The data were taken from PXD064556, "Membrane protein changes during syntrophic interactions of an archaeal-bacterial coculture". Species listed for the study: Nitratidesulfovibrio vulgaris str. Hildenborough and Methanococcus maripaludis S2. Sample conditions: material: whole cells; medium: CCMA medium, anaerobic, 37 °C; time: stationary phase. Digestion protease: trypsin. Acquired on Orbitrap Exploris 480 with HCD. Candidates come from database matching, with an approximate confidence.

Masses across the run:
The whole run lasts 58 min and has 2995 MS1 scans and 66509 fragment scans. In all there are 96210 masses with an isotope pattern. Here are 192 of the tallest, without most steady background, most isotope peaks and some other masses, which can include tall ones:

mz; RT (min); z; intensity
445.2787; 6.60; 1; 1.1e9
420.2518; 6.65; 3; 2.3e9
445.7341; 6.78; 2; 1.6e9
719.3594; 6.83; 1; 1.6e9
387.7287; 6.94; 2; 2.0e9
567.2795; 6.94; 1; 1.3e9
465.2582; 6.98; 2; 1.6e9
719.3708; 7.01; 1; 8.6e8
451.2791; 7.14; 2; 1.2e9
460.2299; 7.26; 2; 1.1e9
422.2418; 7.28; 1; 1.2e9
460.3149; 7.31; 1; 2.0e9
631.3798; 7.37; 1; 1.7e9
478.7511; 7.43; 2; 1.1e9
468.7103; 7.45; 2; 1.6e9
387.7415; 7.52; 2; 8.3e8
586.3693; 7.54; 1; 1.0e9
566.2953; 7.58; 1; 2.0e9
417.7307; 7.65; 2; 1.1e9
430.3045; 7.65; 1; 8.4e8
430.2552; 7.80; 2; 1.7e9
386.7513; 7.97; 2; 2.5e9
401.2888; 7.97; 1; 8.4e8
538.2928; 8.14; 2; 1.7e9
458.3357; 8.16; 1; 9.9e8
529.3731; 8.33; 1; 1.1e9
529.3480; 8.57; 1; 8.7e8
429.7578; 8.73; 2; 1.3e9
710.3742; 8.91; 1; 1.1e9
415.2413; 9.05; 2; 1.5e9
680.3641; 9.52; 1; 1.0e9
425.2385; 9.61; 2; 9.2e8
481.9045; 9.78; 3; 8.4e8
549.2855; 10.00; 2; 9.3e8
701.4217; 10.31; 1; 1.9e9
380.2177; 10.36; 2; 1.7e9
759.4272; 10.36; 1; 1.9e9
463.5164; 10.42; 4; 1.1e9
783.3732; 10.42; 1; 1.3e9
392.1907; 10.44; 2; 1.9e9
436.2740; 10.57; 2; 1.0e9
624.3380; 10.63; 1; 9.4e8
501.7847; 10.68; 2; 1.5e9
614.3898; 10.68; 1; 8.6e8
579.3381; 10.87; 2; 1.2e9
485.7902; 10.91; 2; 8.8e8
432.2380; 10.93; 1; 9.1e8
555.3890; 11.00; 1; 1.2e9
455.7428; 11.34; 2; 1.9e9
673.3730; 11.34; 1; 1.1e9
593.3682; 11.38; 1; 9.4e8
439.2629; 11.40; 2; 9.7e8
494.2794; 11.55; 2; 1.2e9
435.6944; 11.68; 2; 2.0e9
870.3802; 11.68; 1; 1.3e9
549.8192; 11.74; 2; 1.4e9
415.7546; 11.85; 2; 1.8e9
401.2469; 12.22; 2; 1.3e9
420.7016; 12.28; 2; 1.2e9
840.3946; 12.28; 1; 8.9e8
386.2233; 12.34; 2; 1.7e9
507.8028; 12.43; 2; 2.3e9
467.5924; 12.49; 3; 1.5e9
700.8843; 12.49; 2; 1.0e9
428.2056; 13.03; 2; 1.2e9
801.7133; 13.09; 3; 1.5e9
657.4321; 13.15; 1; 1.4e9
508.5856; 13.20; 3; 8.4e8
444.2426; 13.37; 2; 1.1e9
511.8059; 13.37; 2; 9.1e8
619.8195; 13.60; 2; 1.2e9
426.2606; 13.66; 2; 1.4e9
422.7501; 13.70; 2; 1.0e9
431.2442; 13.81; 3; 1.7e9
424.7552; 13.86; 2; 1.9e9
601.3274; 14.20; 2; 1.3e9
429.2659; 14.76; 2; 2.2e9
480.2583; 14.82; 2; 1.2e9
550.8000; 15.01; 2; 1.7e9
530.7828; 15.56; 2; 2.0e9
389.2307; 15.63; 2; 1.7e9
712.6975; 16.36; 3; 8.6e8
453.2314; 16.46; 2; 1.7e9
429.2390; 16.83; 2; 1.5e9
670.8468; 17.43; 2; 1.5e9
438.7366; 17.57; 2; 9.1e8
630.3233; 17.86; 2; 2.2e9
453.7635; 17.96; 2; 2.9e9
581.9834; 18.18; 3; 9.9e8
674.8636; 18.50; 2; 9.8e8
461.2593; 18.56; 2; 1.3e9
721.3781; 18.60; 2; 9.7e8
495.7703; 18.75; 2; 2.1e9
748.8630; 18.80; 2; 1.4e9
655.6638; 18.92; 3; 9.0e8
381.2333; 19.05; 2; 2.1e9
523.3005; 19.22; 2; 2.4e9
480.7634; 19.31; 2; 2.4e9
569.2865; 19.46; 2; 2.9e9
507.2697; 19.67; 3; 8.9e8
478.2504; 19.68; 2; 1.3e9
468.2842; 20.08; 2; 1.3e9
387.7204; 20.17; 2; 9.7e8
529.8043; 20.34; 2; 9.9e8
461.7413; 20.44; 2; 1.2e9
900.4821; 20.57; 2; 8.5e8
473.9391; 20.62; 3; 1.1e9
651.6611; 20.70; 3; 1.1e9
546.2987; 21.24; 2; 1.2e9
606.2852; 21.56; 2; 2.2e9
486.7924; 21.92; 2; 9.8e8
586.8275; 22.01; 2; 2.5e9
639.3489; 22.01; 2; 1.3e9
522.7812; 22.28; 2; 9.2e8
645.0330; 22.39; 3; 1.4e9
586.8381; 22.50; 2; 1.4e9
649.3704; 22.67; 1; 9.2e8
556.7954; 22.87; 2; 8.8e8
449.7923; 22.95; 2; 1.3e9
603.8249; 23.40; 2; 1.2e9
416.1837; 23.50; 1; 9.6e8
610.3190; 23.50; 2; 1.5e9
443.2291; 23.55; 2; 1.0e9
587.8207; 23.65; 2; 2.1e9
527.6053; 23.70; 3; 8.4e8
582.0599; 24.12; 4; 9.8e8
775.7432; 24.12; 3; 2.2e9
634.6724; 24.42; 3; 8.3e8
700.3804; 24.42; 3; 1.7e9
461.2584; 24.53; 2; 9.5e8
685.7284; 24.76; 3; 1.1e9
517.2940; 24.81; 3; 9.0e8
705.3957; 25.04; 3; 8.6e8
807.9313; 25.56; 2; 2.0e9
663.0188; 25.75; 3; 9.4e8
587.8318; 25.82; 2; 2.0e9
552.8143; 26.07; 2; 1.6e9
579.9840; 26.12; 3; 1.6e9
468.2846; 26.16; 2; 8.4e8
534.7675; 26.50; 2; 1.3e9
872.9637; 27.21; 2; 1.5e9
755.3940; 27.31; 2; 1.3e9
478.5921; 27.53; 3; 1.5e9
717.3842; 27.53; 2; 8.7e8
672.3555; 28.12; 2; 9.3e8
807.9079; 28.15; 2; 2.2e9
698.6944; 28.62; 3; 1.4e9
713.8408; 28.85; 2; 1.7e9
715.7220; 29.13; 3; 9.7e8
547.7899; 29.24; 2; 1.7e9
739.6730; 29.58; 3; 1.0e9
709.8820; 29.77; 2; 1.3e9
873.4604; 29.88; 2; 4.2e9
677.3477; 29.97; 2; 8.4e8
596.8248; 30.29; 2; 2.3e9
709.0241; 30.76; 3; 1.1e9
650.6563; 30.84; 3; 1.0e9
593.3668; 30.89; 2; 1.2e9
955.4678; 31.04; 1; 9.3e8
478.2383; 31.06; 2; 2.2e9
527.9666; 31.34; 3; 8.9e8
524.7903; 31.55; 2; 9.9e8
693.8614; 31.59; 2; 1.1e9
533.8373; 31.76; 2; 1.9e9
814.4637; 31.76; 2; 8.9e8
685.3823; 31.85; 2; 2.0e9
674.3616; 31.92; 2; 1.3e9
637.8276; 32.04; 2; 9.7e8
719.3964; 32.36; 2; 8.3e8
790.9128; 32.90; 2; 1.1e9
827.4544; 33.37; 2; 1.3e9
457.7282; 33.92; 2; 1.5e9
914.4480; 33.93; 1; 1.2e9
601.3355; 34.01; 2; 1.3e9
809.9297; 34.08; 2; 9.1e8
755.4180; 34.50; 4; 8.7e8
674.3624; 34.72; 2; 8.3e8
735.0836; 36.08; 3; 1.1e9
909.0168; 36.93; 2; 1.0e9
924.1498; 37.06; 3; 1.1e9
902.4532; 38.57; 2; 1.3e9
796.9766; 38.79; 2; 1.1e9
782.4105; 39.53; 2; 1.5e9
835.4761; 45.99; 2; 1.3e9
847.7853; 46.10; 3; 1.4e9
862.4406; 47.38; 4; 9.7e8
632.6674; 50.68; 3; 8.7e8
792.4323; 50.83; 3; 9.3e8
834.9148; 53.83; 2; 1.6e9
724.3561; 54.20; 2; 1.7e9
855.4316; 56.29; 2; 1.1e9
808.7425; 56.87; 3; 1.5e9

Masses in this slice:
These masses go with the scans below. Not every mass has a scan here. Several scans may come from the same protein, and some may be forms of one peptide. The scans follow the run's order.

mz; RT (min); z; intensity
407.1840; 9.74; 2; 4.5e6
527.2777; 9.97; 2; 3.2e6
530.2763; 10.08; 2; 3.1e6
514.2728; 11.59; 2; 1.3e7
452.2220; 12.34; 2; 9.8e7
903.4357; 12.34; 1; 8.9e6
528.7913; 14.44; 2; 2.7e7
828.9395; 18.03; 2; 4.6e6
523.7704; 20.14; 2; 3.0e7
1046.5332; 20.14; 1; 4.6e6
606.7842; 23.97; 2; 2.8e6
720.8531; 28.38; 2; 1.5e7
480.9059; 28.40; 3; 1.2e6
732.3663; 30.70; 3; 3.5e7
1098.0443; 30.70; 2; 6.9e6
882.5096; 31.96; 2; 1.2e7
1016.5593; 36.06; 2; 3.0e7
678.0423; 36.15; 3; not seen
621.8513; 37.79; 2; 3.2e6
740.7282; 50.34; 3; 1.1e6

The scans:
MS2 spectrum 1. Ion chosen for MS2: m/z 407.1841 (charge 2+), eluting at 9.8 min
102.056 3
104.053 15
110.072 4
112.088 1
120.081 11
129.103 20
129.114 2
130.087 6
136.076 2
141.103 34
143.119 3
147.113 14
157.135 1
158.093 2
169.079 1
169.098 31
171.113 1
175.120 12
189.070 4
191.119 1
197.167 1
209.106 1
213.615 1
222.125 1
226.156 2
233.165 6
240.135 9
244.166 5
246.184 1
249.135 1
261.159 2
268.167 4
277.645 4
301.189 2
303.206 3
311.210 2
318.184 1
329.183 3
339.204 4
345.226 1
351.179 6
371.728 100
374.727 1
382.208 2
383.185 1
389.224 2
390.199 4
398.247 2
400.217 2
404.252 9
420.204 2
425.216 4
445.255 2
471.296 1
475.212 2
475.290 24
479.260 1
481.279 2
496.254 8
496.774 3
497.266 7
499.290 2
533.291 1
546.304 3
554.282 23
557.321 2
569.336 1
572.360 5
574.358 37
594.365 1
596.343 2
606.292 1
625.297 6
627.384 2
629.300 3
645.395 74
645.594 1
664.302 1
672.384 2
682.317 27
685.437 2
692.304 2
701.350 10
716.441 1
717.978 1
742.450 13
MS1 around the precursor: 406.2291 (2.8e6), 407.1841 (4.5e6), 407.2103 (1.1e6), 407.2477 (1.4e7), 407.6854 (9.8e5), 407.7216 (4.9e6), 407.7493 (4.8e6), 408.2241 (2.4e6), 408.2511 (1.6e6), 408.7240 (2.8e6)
Peaks accounted for: y6 at 682.317, imm. M at 104.053, y1 at 175.120, y4 at 496.254, y5 at 625.297, y3 at 425.216, b2 at 189.070, imm. E at 102.056, imm. R at 129.114, imm. Y at 136.076, y1-NH3 at 158.093, imm. R-NH3 at 112.088, y6-H2O at 664.302
Plausible peptides:
* MGEASYR	90%
Looks chimeric with: APAVATGVK (2+, m/z 407.25): y1 at 147.113, b2 at 169.098, b3 at 240.135, y2 at 246.184, y3 at 303.206, b4 at 339.204, y4 at 404.252, y5 at 475.290, y6 at 574.358, y7 at 645.395, y8 at 742.450

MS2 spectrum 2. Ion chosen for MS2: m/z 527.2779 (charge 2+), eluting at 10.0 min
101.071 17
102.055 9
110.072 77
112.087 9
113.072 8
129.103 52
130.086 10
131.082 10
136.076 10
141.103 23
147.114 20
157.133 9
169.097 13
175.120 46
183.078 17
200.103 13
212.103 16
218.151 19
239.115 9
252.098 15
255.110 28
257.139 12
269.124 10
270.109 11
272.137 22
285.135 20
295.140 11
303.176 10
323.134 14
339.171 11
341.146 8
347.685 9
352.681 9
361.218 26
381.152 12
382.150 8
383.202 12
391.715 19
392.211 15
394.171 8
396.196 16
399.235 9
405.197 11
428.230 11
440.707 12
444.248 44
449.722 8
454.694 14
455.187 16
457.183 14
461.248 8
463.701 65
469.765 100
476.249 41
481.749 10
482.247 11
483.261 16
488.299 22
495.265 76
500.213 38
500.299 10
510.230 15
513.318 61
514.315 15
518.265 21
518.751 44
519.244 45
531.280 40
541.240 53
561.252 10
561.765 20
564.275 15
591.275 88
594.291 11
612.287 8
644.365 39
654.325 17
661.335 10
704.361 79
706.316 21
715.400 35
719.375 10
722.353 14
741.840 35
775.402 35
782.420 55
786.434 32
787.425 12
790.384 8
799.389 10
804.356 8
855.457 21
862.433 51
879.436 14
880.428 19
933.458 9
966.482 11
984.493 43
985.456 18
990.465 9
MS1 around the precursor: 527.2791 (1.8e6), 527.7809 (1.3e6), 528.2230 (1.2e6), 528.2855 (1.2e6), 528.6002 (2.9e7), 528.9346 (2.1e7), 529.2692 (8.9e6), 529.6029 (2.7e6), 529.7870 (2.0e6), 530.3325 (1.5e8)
Peaks accounted for: y9 2+ at 469.765, y5 at 513.318, y8 at 782.420, b5 at 541.240, y1 at 175.120, b2-NH3 at 255.110, b2 at 272.137, y8 2+ at 391.715, b6 at 654.325, b9 at 879.436, y4-NH3 at 383.202, internal-PGD at 270.109, y3 at 303.176, imm. R-NH3 at 112.087, y9-NH3 2+ at 461.248
Plausible peptides:
* DRPGDLPAGR	65%
* DRPGDIPAGR	30%
These differ only by I and L, which have the same mass.

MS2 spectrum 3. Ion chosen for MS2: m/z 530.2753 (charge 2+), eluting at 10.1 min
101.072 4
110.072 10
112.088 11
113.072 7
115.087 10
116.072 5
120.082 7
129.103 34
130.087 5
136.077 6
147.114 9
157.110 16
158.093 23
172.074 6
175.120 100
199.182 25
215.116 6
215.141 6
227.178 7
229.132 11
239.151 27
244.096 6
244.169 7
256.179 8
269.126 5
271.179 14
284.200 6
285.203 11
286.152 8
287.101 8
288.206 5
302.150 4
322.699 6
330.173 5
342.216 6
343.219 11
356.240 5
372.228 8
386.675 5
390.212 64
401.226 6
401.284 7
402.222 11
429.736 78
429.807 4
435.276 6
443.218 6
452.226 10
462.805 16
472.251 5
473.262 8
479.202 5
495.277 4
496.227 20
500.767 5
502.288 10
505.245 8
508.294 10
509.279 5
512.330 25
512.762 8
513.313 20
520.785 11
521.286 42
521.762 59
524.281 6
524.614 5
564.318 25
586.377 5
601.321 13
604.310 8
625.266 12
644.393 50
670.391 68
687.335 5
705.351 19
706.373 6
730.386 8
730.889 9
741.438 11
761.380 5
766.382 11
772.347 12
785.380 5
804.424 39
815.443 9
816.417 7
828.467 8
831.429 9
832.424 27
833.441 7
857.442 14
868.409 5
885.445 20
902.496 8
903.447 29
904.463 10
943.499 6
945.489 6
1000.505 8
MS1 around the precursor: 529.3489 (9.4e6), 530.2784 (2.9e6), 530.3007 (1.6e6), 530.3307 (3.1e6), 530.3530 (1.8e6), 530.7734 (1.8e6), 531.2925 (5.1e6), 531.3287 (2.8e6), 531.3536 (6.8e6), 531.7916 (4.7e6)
Peaks accounted for: y1 at 175.120, precursor-NH3 2+ at 521.762, y7 at 903.447, y4 at 564.318, y1-NH3 at 158.093, b4 at 496.227, b7 at 885.445, y1-H2O at 157.110, y2-NH3 at 271.179, b5 at 625.266, b6 at 772.347, imm. R-NH3 at 112.088, y6 at 766.382, y7 2+ at 452.226, imm. H at 110.072, imm. F at 120.082, b7 2+ at 443.218, y3 at 435.276, b4-NH3 at 479.202, b7-NH3 at 868.409, b6 2+ at 386.675, y2 at 288.206
Plausible peptides:
* RHSDEFLR	99%

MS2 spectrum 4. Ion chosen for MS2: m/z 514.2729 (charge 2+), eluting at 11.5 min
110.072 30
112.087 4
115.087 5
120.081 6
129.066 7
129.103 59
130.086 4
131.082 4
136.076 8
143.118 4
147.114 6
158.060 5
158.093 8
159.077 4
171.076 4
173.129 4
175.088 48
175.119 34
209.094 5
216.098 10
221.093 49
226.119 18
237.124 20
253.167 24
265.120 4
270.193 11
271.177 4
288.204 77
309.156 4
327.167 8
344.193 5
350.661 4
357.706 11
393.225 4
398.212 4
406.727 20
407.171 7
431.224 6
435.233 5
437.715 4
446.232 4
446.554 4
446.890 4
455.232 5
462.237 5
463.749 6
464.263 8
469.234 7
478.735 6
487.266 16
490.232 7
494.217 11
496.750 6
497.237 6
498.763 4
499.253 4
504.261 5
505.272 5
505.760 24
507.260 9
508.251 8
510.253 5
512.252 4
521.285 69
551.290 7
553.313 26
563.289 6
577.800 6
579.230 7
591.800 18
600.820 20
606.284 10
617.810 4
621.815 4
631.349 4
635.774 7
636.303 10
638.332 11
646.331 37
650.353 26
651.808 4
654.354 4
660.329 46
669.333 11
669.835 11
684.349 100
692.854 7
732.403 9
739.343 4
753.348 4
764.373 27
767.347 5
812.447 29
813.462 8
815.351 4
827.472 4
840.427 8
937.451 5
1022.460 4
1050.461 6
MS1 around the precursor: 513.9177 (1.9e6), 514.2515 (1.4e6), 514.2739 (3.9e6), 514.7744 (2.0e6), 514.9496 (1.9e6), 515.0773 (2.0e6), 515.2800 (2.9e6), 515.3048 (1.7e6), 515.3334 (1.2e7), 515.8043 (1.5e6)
Peaks accounted for: y6 at 684.349, y5 at 521.285, y1 at 175.119, y7 at 812.447, precursor-NH3 2+ at 505.760, y7 2+ at 406.727, b2 at 216.098, b4 at 507.260, imm. Y at 136.076, y4 at 464.263, y1-NH3 at 158.093, b3-NH3 at 327.167, b4-NH3 at 490.232, y8 2+ at 463.749, imm. F at 120.081, precursor-H2O 2+ at 505.272, y5-NH3 at 504.261, y8-NH3 2+ at 455.232, b3 at 344.193, imm. R-NH3 at 112.087, y3 at 393.225, b6-H2O 2+ at 309.156, y7-NH3 2+ at 398.212
Plausible peptides:
* TNKYGAAFR	99%

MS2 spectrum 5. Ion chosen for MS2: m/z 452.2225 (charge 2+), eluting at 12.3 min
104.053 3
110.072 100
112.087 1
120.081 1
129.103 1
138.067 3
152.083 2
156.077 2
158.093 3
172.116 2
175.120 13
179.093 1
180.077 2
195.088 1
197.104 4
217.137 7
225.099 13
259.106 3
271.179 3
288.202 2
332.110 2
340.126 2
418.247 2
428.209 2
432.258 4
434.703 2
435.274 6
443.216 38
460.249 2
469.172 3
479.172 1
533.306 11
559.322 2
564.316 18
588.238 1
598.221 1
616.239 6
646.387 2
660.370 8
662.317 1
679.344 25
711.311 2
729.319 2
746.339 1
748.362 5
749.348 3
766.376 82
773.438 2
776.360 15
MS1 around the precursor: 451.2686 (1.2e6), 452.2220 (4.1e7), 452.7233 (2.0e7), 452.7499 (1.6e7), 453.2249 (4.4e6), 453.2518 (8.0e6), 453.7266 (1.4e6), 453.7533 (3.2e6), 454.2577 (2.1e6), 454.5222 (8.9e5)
Compared with scan 3, the neutral mass is about 156.11 Da lighter. The peaks in common include that scan's y1, y2, y3, y4 and y6. Shifted by that mass: scan 3's b4 to 340.126 (b3 here), b5 to 469.172 (b4 here), b6 to 616.239 (b5 here).
Peaks accounted for: imm. H at 110.072, y6 at 766.376, precursor-H2O 2+ at 443.216, y5 at 679.344, y4 at 564.316, y1 at 175.120, b2 at 225.099, y3 at 435.274, b5 at 616.239, y6-H2O at 748.362, a2 at 197.104, y1-NH3 at 158.093, y2-NH3 at 271.179, b4 at 469.172, y6-NH3 at 749.348, b3 at 340.126, b6 at 729.319, internal-SDE at 332.110, y3-NH3 at 418.247, y2 at 288.202, b6-H2O at 711.311, y5-NH3 at 662.317, imm. F at 120.081, imm. R-NH3 at 112.087
Plausible peptides:
* HSDEFLR	99%

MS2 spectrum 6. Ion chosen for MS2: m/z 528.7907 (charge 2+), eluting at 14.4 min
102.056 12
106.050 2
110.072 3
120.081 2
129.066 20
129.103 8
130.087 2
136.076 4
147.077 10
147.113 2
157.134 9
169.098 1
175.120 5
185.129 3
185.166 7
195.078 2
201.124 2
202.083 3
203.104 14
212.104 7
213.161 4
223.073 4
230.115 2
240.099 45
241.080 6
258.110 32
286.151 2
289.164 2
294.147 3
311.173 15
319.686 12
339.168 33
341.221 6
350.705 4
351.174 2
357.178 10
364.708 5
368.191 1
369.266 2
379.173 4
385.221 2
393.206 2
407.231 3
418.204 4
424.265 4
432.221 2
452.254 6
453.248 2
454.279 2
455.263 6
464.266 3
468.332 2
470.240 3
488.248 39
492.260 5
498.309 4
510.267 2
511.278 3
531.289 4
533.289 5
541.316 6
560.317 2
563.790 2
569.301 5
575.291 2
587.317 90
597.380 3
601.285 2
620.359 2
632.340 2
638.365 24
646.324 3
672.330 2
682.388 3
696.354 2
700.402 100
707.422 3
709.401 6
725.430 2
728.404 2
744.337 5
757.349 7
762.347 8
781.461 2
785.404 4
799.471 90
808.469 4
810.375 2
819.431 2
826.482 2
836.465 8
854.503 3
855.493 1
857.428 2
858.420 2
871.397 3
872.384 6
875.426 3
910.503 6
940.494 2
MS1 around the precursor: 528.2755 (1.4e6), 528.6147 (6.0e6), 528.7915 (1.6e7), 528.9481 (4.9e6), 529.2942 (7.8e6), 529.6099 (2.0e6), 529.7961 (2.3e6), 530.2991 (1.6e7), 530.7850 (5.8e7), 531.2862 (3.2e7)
Peaks accounted for: none
Plausible peptides: not identified
Some peaks fit a peptide that may have been co-isolated: SNVKDMSLAPSGHLK (3+, m/z 528.62): y1 at 147.113, b2 at 202.083, y4 at 454.279, y6 at 638.365, y7 at 709.401, b7 at 762.347, b8 at 875.426

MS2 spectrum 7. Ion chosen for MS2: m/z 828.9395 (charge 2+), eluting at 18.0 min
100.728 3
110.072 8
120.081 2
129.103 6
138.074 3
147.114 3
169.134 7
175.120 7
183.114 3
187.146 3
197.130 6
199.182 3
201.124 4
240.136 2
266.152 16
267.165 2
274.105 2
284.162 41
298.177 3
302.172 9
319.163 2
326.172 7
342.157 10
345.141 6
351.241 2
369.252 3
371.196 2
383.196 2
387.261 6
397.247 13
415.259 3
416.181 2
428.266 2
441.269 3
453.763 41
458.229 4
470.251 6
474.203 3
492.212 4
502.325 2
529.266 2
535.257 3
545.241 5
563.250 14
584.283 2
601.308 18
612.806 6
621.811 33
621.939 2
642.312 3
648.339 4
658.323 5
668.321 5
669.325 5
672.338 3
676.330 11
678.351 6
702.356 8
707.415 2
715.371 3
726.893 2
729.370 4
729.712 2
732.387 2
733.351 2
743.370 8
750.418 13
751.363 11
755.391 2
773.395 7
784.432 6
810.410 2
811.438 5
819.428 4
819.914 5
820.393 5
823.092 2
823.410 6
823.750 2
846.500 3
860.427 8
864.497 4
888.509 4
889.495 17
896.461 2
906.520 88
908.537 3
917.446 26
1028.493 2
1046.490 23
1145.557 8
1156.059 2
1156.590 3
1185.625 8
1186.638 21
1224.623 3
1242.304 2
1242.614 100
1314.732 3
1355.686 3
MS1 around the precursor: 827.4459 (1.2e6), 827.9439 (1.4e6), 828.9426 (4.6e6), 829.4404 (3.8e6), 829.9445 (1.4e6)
Peaks accounted for: y13 at 1242.614, b3-H2O at 284.162, y13 2+ at 621.811, y10 at 917.446, y11 at 1046.490, y6 at 601.308, b4-H2O at 397.247, b3 at 302.172, y12 at 1145.557, y7 at 702.356, y9 at 860.427, internal-PV-CO at 169.134, y1 at 175.120, y8 at 773.395, internal-PVE at 326.172, internal-PV at 197.130, internal-EGSA at 345.141, y13-H2O 2+ at 612.806, y14 2+ at 678.351, a4 at 387.261, b2 at 201.124, b4 at 415.259, b2-H2O at 183.114, y14 at 1355.686, internal-PVEG at 383.196, internal-EGS at 274.105, y6-NH3 at 584.283
Plausible peptides:
* VTTLPVEGSATPASGNR	99%

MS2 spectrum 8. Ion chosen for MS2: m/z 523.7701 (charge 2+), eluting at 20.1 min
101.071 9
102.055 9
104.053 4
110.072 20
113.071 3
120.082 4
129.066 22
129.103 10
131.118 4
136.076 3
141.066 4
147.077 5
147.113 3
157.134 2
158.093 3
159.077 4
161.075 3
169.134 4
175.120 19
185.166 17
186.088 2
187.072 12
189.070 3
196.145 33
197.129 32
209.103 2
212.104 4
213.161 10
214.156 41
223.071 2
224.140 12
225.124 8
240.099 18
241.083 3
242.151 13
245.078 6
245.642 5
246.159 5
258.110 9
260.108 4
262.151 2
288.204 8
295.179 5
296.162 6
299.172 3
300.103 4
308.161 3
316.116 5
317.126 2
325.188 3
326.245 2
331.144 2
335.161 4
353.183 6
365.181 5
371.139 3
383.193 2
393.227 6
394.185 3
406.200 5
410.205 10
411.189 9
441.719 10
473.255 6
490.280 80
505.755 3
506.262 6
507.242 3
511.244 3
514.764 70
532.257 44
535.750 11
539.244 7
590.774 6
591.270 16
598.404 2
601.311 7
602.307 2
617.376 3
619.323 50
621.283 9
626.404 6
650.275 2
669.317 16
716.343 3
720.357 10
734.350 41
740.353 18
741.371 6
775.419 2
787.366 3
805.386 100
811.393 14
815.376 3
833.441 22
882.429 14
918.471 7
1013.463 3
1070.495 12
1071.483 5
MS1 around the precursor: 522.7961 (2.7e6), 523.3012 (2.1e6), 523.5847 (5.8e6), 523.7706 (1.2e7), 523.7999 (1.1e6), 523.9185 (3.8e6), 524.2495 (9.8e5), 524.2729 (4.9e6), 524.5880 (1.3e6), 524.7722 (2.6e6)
Peaks accounted for: y7 at 805.386, y4 at 490.280, precursor-H2O 2+ at 514.764, y5 at 619.323, a2 at 214.156, y6 at 734.350, y1 at 175.120, b2 at 242.151, b2-H2O at 224.140, internal-AD at 187.072, b4-H2O at 410.205, imm. E at 102.055, a1 at 101.071, b4-NH3 at 411.189, b2-NH3 at 225.124, y5-H2O at 601.311, b5-H2O at 539.244, y8 at 918.471, internal-DE at 245.078, b3-NH3 at 296.162, y3 at 393.227, y4-NH3 at 473.255, b3-H2O at 295.179, internal-ADE at 316.116, y4 2+ at 245.642, y2 at 246.159, imm. F at 120.082, internal-AD-CO at 159.077, y6-H2O at 716.343, y1-NH3 at 158.093
Plausible peptides:
* QIADEPFAR	99%
Looks chimeric with: VILVDTTER (2+, m/z 523.30): b2 at 213.161, b3 at 326.245, y4 at 506.262, y5 at 621.283, y6 at 720.357, y7 at 833.441

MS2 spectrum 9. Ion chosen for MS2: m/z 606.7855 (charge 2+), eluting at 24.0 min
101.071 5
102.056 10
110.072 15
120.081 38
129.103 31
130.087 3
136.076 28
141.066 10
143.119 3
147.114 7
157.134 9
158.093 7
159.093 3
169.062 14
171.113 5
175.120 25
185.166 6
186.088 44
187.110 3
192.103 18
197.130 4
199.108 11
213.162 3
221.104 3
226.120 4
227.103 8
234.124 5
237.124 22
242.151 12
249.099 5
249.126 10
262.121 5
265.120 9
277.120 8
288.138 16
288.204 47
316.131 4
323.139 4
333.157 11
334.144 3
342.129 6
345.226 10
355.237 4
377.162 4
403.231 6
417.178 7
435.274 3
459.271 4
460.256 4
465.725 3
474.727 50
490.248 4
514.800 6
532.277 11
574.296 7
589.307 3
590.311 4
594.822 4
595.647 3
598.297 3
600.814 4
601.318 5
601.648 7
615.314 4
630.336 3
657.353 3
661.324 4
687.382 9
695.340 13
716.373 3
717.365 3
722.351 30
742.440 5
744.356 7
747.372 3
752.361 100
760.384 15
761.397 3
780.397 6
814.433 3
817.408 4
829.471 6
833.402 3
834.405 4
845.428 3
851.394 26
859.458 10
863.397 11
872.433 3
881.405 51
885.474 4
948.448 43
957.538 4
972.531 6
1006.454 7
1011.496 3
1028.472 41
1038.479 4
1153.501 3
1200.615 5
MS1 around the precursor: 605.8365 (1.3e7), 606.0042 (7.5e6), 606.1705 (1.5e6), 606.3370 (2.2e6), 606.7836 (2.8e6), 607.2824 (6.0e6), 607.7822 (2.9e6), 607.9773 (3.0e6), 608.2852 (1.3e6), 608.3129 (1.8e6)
Peaks accounted for: y8 2+ at 474.727, y8 at 948.448, imm. F at 120.081, y6 at 722.351, imm. Y at 136.076, y7 at 851.394, y1 at 175.120, a2 at 237.124, y3 at 345.226, imm. E at 102.056, b2 at 265.120, y1-NH3 at 158.093, internal-PED at 342.129, y4 at 460.256, y8-H2O 2+ at 465.725, y5-H2O at 589.307, internal-FDA at 334.144
Plausible peptides:
* YTPEDFDAVR	99%
Looks chimeric with: RLSEEEFDKLDNGLR (3+, m/z 607.65): y2 at 288.204, y4 at 459.271, y5 at 574.296, b5 at 615.314, y6 at 687.382, b6 at 744.356, b8 at 1006.454

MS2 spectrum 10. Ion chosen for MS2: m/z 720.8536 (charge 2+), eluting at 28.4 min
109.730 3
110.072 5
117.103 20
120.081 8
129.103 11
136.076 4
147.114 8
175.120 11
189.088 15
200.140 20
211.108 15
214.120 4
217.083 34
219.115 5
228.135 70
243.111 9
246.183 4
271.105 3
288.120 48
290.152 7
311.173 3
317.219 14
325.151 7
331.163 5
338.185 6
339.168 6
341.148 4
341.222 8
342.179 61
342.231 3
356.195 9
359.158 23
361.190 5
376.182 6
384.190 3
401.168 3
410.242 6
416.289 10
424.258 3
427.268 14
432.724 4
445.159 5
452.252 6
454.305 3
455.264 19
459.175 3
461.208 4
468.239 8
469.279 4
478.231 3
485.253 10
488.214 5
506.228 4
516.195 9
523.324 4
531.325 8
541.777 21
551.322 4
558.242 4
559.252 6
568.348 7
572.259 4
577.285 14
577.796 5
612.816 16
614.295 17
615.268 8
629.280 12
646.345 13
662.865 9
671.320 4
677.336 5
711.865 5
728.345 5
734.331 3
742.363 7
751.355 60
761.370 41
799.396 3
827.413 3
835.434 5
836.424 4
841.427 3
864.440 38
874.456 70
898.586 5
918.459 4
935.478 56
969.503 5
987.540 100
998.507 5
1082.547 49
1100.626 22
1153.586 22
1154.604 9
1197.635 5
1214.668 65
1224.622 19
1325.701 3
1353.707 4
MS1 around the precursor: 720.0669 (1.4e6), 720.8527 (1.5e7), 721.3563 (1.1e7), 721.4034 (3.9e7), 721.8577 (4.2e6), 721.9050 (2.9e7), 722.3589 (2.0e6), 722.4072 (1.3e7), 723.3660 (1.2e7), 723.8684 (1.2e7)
Peaks accounted for: y5 at 751.355, y7 at 935.478, y8 at 1082.547, b3 at 288.120, y6 at 864.440, b2 at 217.083, b4 at 359.158, y9 at 1153.586, y8 2+ at 541.777, y10 at 1224.622, y4 at 614.295, y10 2+ at 612.816, a2 at 189.088, y1 at 175.120, y3 at 485.253, y7 2+ at 468.239, imm. F at 120.081, internal-AAF at 290.152, b6-H2O at 559.252, y2 at 338.185, imm. H at 110.072, b5-H2O at 488.214, y11 2+ at 677.336, a4 at 331.163, internal-AAFA at 361.190, b5 at 506.228, b4-H2O at 341.148, y6 2+ at 432.724, imm. Y at 136.076, y7-NH3 at 918.459, y5-NH3 at 734.331, b8 at 827.413, a5 at 478.231
Plausible peptides:
* SEAAFAIHEFYR	99%
Looks chimeric with: VQNILIDDDVAVK (2+, m/z 721.41): y1 at 147.114, b2 at 228.135, y2 at 246.183, y3 at 317.219, b3 at 342.179, y4 at 416.289, b4 at 455.264, b5 at 568.348, y6 at 646.345, y7 at 761.370, y8 at 874.456, y9 at 987.540, y10 at 1100.626, y11 at 1214.668

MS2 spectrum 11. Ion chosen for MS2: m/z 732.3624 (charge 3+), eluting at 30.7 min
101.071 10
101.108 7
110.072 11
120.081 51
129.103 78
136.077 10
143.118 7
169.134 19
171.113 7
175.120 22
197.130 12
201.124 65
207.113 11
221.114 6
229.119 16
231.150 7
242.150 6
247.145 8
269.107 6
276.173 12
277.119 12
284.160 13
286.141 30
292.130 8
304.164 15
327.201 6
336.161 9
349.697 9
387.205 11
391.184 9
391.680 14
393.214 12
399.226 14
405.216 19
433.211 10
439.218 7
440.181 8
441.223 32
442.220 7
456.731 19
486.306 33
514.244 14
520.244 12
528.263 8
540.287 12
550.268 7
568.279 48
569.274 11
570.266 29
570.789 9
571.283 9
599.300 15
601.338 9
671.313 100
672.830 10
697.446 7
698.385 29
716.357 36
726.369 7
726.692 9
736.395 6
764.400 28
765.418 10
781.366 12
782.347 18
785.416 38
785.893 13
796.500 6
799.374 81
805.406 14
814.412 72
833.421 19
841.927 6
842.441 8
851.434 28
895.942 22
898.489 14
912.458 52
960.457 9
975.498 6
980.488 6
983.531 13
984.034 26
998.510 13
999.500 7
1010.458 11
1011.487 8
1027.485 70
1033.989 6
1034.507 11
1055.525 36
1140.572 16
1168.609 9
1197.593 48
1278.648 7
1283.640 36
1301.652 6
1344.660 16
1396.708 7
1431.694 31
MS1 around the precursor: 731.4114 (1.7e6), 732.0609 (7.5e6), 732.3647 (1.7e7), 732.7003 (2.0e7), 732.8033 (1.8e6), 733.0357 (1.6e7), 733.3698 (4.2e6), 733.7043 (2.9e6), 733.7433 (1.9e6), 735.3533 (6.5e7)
Peaks accounted for: y5 at 671.313, y6 at 799.374, y14 2+ at 814.412, y8 at 1027.485, y7 at 912.458, imm. F at 120.081, b4 at 568.279, y10 at 1197.593, b11 at 1283.640, b9 at 1055.525, y12 2+ at 716.357, y3 at 441.223, y12 at 1431.694, y4 at 570.266, b6 at 764.400, b7 at 851.434, y15 2+ at 895.942, y1 at 175.120, y7 2+ at 456.731, b7-H2O at 833.421, internal-PV-CO at 169.134, b3 at 405.216, y6-NH3 at 782.347, y11 at 1344.660, y9 at 1140.572, y10 2+ at 599.300, y2 at 304.164, y6-NH3 2+ at 391.680, y14-H2O 2+ at 805.406, y8 2+ at 514.244, internal-PVS at 284.160, b8 at 998.510, internal-PV at 197.130, y6-H2O at 781.366, b2 at 276.173, a4 at 540.287, internal-FE at 277.119, y8-NH3 at 1010.458, imm. H at 110.072, b3-H2O at 387.205, imm. Y at 136.077, y11 2+ at 672.830, internal-FGLD at 433.211, imm. Q at 101.071, precursor-NH3 3+ at 726.692, y16 2+ at 960.457, y5 2+ at 336.161, y9 2+ at 570.789, b10 at 1168.609, y6-H2O 2+ at 391.184, internal-SFG at 292.130, b9 2+ at 528.263, internal-FEY at 440.181, internal-GL at 171.113, a1 at 101.108, precursor-H2O 3+ at 726.369, b4-H2O at 550.268, internal-GL-CO at 143.118, b8-H2O at 980.488, internal-LQ at 242.150, y3 2+ at 221.114
Plausible peptides:
* KFEYPVSFGLDLQTEHER	90%
Looks chimeric with: DIGLIIHMSAGTSISPDPNKK (3+, m/z 732.06): b2 at 229.119, b3 at 286.141, b4 at 399.226, y4 at 486.306, y5 at 601.338, y6 at 698.385, y7 at 785.416

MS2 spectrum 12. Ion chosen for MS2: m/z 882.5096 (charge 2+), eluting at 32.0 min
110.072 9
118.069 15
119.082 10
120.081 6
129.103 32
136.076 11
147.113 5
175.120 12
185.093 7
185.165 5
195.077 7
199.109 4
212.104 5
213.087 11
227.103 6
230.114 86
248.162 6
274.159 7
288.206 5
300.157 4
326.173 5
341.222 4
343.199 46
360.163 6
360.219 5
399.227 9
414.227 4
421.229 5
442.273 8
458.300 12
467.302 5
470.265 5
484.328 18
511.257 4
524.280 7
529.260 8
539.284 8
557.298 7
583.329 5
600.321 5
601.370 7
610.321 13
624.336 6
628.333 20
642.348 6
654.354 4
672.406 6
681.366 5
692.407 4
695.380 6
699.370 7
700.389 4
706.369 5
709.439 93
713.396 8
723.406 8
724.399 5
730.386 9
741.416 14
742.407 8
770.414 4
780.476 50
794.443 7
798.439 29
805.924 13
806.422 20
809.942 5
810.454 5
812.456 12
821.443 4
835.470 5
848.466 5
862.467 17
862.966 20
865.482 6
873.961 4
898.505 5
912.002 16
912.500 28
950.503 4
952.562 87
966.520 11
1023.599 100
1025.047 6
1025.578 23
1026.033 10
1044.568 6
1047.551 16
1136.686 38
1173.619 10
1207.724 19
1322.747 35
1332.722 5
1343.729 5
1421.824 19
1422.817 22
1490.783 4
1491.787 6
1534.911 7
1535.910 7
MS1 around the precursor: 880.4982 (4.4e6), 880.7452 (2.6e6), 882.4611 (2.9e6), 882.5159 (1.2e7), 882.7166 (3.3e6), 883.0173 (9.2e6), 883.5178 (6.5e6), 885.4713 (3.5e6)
Peaks accounted for: y10 at 1023.599, y6 at 709.439, y9 at 952.562, b2 at 230.114, y7 at 780.476, b3 at 343.199, y11 at 1136.686, y13 at 1322.747, y14 13C at 1422.817, b6 at 628.333, y12 at 1207.724, y14 at 1421.824, y4 at 484.328, b7 at 741.416, b6-H2O at 610.321, y1 at 175.120, b8 at 812.456, b2-NH3 at 213.087, internal-IVDA at 399.227, b4 at 442.273, b7-H2O at 723.406, b5-H2O at 539.284, b5 at 557.298, y15 13C at 1535.910, b8-H2O at 794.443, y15 at 1534.911, b9-H2O at 865.482, y4-NH3 at 467.302, b2-H2O at 212.104, b7-NH3 at 724.399, y2 at 288.206, b3-NH3 at 326.173, y6-NH3 at 692.407, internal-DAL at 300.157, internal-QIV at 341.222
Plausible peptides:
* TQIVDALAATAPQPVIR	99%

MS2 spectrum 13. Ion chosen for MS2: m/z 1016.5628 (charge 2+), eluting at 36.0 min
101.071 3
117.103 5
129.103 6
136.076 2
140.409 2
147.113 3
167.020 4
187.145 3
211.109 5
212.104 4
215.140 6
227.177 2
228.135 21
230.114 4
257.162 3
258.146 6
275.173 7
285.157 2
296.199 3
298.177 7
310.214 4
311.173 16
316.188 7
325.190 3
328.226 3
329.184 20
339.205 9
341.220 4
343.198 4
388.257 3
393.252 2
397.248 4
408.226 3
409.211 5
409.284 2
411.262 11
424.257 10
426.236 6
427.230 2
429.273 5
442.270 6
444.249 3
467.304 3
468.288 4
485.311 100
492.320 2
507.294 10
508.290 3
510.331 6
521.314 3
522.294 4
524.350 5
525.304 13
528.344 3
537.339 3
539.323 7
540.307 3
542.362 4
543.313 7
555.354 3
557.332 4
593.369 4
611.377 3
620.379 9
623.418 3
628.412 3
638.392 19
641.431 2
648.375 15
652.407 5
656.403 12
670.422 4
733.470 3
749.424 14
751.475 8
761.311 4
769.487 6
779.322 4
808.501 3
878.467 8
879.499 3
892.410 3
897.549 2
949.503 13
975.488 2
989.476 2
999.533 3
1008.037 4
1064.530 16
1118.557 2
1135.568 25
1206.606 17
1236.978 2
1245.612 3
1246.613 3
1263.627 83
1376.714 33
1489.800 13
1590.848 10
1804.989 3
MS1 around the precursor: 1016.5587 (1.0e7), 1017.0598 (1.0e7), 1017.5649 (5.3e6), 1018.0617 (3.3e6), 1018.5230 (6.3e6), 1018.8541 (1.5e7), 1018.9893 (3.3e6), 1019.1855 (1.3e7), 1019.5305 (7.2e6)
Peaks accounted for: y4 at 485.311, y12 at 1263.627, y13 at 1376.714, y10 at 1135.568, b2 at 228.135, b3 at 329.184, b6-H2O at 638.392, y11 at 1206.606, y9 at 1064.530, b3-H2O at 311.173, y5 at 648.375, y6 at 749.424, b5-H2O at 525.304, y8 at 949.503, y14 at 1489.800, b6 at 656.403, b4-H2O at 424.257, y15 at 1590.848, internal-PLQ at 339.205, b7-H2O at 751.475, y7 at 878.467, internal-TLT-H2O at 298.177, b5 at 543.313, y2 at 275.173, internal-TLT at 316.188, internal-TL at 215.140, y1-H2O at 129.103, b4 at 442.270, b7 at 769.487, y2-NH3 at 258.146, internal-TLTL at 429.273, b2-NH3 at 211.109, internal-QT-H2O at 212.104, internal-QT at 230.114, precursor-NH3 2+ at 1008.037, internal-LTL-H2O at 310.214, internal-QTL at 343.198, y4-NH3 at 468.288, y17 at 1804.989, internal-LTL at 328.226, y12-NH3 at 1246.613, y12-H2O at 1245.612, internal-TL-CO at 187.145, imm. Q at 101.071, internal-QTL-H2O at 325.190, y2-H2O at 257.162, internal-QTLT at 444.249, y1 at 147.113, b8-H2O at 808.501, y3 at 388.257, imm. Y at 136.076, b9 at 897.549, internal-LL at 227.177
Plausible peptides:
* VQTLTLLGAADAETYPLQK	99%

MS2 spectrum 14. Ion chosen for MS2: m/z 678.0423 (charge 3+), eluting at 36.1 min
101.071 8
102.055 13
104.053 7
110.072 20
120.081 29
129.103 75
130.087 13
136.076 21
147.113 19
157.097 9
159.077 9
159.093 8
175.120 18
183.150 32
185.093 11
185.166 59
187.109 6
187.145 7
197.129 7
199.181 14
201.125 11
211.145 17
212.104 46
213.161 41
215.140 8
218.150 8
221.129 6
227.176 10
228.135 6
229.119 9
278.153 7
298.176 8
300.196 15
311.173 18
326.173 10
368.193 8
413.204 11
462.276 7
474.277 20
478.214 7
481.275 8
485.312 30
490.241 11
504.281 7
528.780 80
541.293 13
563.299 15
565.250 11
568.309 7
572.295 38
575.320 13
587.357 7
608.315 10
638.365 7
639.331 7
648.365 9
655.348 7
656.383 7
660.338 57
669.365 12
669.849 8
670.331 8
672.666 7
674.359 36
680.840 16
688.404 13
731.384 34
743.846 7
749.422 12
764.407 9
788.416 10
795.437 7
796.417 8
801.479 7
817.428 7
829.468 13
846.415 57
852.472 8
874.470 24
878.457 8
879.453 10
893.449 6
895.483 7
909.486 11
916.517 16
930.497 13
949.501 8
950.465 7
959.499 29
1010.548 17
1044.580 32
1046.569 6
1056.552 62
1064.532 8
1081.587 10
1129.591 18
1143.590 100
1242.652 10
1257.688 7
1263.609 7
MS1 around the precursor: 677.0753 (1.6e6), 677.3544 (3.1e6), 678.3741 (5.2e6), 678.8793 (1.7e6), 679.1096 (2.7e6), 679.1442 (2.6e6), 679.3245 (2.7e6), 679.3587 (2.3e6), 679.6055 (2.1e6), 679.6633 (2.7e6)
The same neutral mass as scan 13, at another charge and at about the same time. Recurring here: scan 13's y1, y4, y5, y6, y7, y8, y9 and y12.
Peaks accounted for: y1-H2O at 129.103, y4 at 485.312, imm. Y at 136.076, y1 at 147.113, b3-H2O at 311.173, y1-NH3 at 130.087, imm. E at 102.055, y6 at 749.422, y5 at 648.365, y8 at 949.501, y9 at 1064.532, imm. Q at 101.071, y7 at 878.457, y16 2+ at 852.472, y12 at 1263.609, b2 at 228.135
Plausible peptides:
* VQTLTLLGAADAETYPLQK	90%

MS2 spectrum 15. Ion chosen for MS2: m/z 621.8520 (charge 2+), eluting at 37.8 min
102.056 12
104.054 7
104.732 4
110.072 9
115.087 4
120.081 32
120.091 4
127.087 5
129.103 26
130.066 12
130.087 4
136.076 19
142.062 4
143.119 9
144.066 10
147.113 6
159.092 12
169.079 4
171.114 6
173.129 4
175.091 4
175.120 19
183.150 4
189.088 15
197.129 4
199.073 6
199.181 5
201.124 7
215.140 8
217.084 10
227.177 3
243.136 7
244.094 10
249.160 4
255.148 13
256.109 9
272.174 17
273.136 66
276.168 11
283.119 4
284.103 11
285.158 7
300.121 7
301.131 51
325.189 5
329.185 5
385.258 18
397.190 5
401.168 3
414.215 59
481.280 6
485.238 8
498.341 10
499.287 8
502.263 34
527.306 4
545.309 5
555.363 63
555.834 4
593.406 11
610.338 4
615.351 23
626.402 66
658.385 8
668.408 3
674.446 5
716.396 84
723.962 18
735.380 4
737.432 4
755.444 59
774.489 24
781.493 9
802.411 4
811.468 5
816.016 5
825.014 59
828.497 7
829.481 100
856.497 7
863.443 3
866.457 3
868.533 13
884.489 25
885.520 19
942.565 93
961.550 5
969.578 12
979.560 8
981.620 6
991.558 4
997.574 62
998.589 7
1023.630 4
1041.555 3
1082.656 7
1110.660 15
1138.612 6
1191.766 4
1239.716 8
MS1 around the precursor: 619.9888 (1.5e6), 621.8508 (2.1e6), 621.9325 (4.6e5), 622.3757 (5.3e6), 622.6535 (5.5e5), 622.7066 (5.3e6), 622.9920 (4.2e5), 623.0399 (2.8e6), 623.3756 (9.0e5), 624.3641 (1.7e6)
Peaks accounted for: y7 at 829.481, y8 at 942.565, y6 at 716.396, a2 at 273.136, b3 at 414.215, b2 at 301.131, y4 at 502.263, y5 at 615.351, y1 at 175.120, imm. W at 159.092, imm. E at 102.056, b2-NH3 at 284.103, y2 at 276.168, y4-NH3 at 485.238, y7-H2O at 811.468, b3-NH3 at 397.190, b2-H2O at 283.119, b5-H2O at 610.338
Plausible peptides:
* NWLLTLPETR	99%
Looks chimeric with: DTTTVRPILIEAGILPR (3+, m/z 622.37): b2 at 217.084, y2 at 272.174, y3 at 385.258, y4 at 498.341, y5 at 555.363, y6 at 626.402, y7 at 755.444, y8 at 868.533, b8 at 884.489, b9 at 997.574, b10 at 1110.660

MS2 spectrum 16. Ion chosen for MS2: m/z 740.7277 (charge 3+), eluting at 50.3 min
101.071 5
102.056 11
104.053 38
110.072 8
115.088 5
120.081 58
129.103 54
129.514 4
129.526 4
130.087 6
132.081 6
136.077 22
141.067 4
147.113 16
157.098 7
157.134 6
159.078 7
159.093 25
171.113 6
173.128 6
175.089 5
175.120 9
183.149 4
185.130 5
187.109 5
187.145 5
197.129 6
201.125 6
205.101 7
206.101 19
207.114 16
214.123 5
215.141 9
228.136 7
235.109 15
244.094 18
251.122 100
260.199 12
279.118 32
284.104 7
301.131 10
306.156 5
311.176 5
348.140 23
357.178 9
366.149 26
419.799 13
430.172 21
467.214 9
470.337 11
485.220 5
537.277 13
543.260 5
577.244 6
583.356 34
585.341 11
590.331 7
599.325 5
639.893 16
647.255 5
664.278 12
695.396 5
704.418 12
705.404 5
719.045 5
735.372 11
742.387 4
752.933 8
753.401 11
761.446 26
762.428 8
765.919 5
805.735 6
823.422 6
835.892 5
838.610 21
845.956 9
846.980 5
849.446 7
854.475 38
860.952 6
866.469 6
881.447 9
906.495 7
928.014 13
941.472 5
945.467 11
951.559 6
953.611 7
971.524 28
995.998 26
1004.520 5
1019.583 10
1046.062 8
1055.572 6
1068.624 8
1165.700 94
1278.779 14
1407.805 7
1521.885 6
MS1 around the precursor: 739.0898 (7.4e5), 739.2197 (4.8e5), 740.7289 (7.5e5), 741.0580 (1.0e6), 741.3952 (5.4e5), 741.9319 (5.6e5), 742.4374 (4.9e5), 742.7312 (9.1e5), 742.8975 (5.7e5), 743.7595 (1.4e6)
Peaks accounted for: a2 at 251.122, y10 at 1165.700, imm. F at 120.081, y1-H2O at 129.103, y14 2+ at 854.475, imm. M at 104.053, y10 2+ at 583.356, b2 at 279.118, y16 2+ at 971.524, b3 at 366.149, y13 2+ at 761.446, imm. W at 159.093, b3-H2O at 348.140, internal-WNE at 430.172, internal-NE at 244.094, y1 at 147.113, internal-FS-CO at 207.114, y11 2+ at 639.893, internal-FS at 235.109, y11 at 1278.779, y7 2+ at 419.799, y15 2+ at 928.014, y2 at 260.199, y12 2+ at 704.418, imm. E at 102.056, y4 at 470.337, internal-WN at 301.131, internal-NEL at 357.178, y14-NH3 2+ at 845.956, y9 at 1068.624, y13-NH3 2+ at 752.933, y12 at 1407.805, y8 at 953.611, internal-VP at 197.129, y1-NH3 at 130.087, y13 at 1521.885, internal-FWNE at 577.244, y12-H2O 2+ at 695.396, internal-WNEL at 543.260, y3 2+ at 187.145
Plausible peptides:
* MFSFWNELPDDLRVPLLK	99%

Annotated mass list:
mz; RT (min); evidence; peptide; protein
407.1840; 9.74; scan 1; MGEASYR; Glycosyl transferase, group 2 family protein (Q729J8)
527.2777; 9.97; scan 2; DRPGDLPAGR (I or L uncertain); Glycosyl transferase, group 2 family protein (Q729J8)
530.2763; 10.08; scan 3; RHSDEFLR; asnS
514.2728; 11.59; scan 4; TNKYGAAFR; asnS
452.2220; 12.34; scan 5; HSDEFLR; asnS
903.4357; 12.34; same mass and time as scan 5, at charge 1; HSDEFLR; asnS
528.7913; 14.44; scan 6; unlabelled; -
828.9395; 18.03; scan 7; VTTLPVEGSATPASGNR; asnS
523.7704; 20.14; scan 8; QIADEPFAR; asnS
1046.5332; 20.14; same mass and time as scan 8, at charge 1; QIADEPFAR; asnS
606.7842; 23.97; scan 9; YTPEDFDAVR; Glycosyl transferase, group 2 family protein (Q729J8)
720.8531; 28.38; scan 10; SEAAFAIHEFYR; asnS
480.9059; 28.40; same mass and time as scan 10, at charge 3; SEAAFAIHEFYR; asnS
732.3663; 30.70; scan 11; KFEYPVSFGLDLQTEHER; asnS
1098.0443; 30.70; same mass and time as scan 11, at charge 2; KFEYPVSFGLDLQTEHER; asnS
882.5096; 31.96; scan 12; TQIVDALAATAPQPVIR; asnS
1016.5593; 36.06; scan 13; VQTLTLLGAADAETYPLQK; asnS
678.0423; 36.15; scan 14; VQTLTLLGAADAETYPLQK; asnS
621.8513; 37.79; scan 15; NWLLTLPETR; Glycosyl transferase, group 2 family protein (Q729J8)
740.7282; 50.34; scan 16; MFSFWNELPDDLRVPLLK; Glycosyl transferase, group 2 family protein (Q729J8)

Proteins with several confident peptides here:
- Scans 1, 2, 9, 15 and 16: 5 peptides of Glycosyl transferase, group 2 family protein (DVU_2352, Q729J8, Nitratidesulfovibrio vulgaris). These scans cover residues 1-18, 205-211, 247-256, 329-338 and 519-528 of its 545 residues.
- Scans 3, 4, 5, 7, 8, 10, 11, 12, 13 and 14: 9 peptides of Asparagine--tRNA ligase (asnS, Q72G53, Nitratidesulfovibrio vulgaris). These scans cover residues 4-20, 91-109, 111-118, 127-135, 138-149, 175-191, 297-305 and 321-338 of its 461 residues.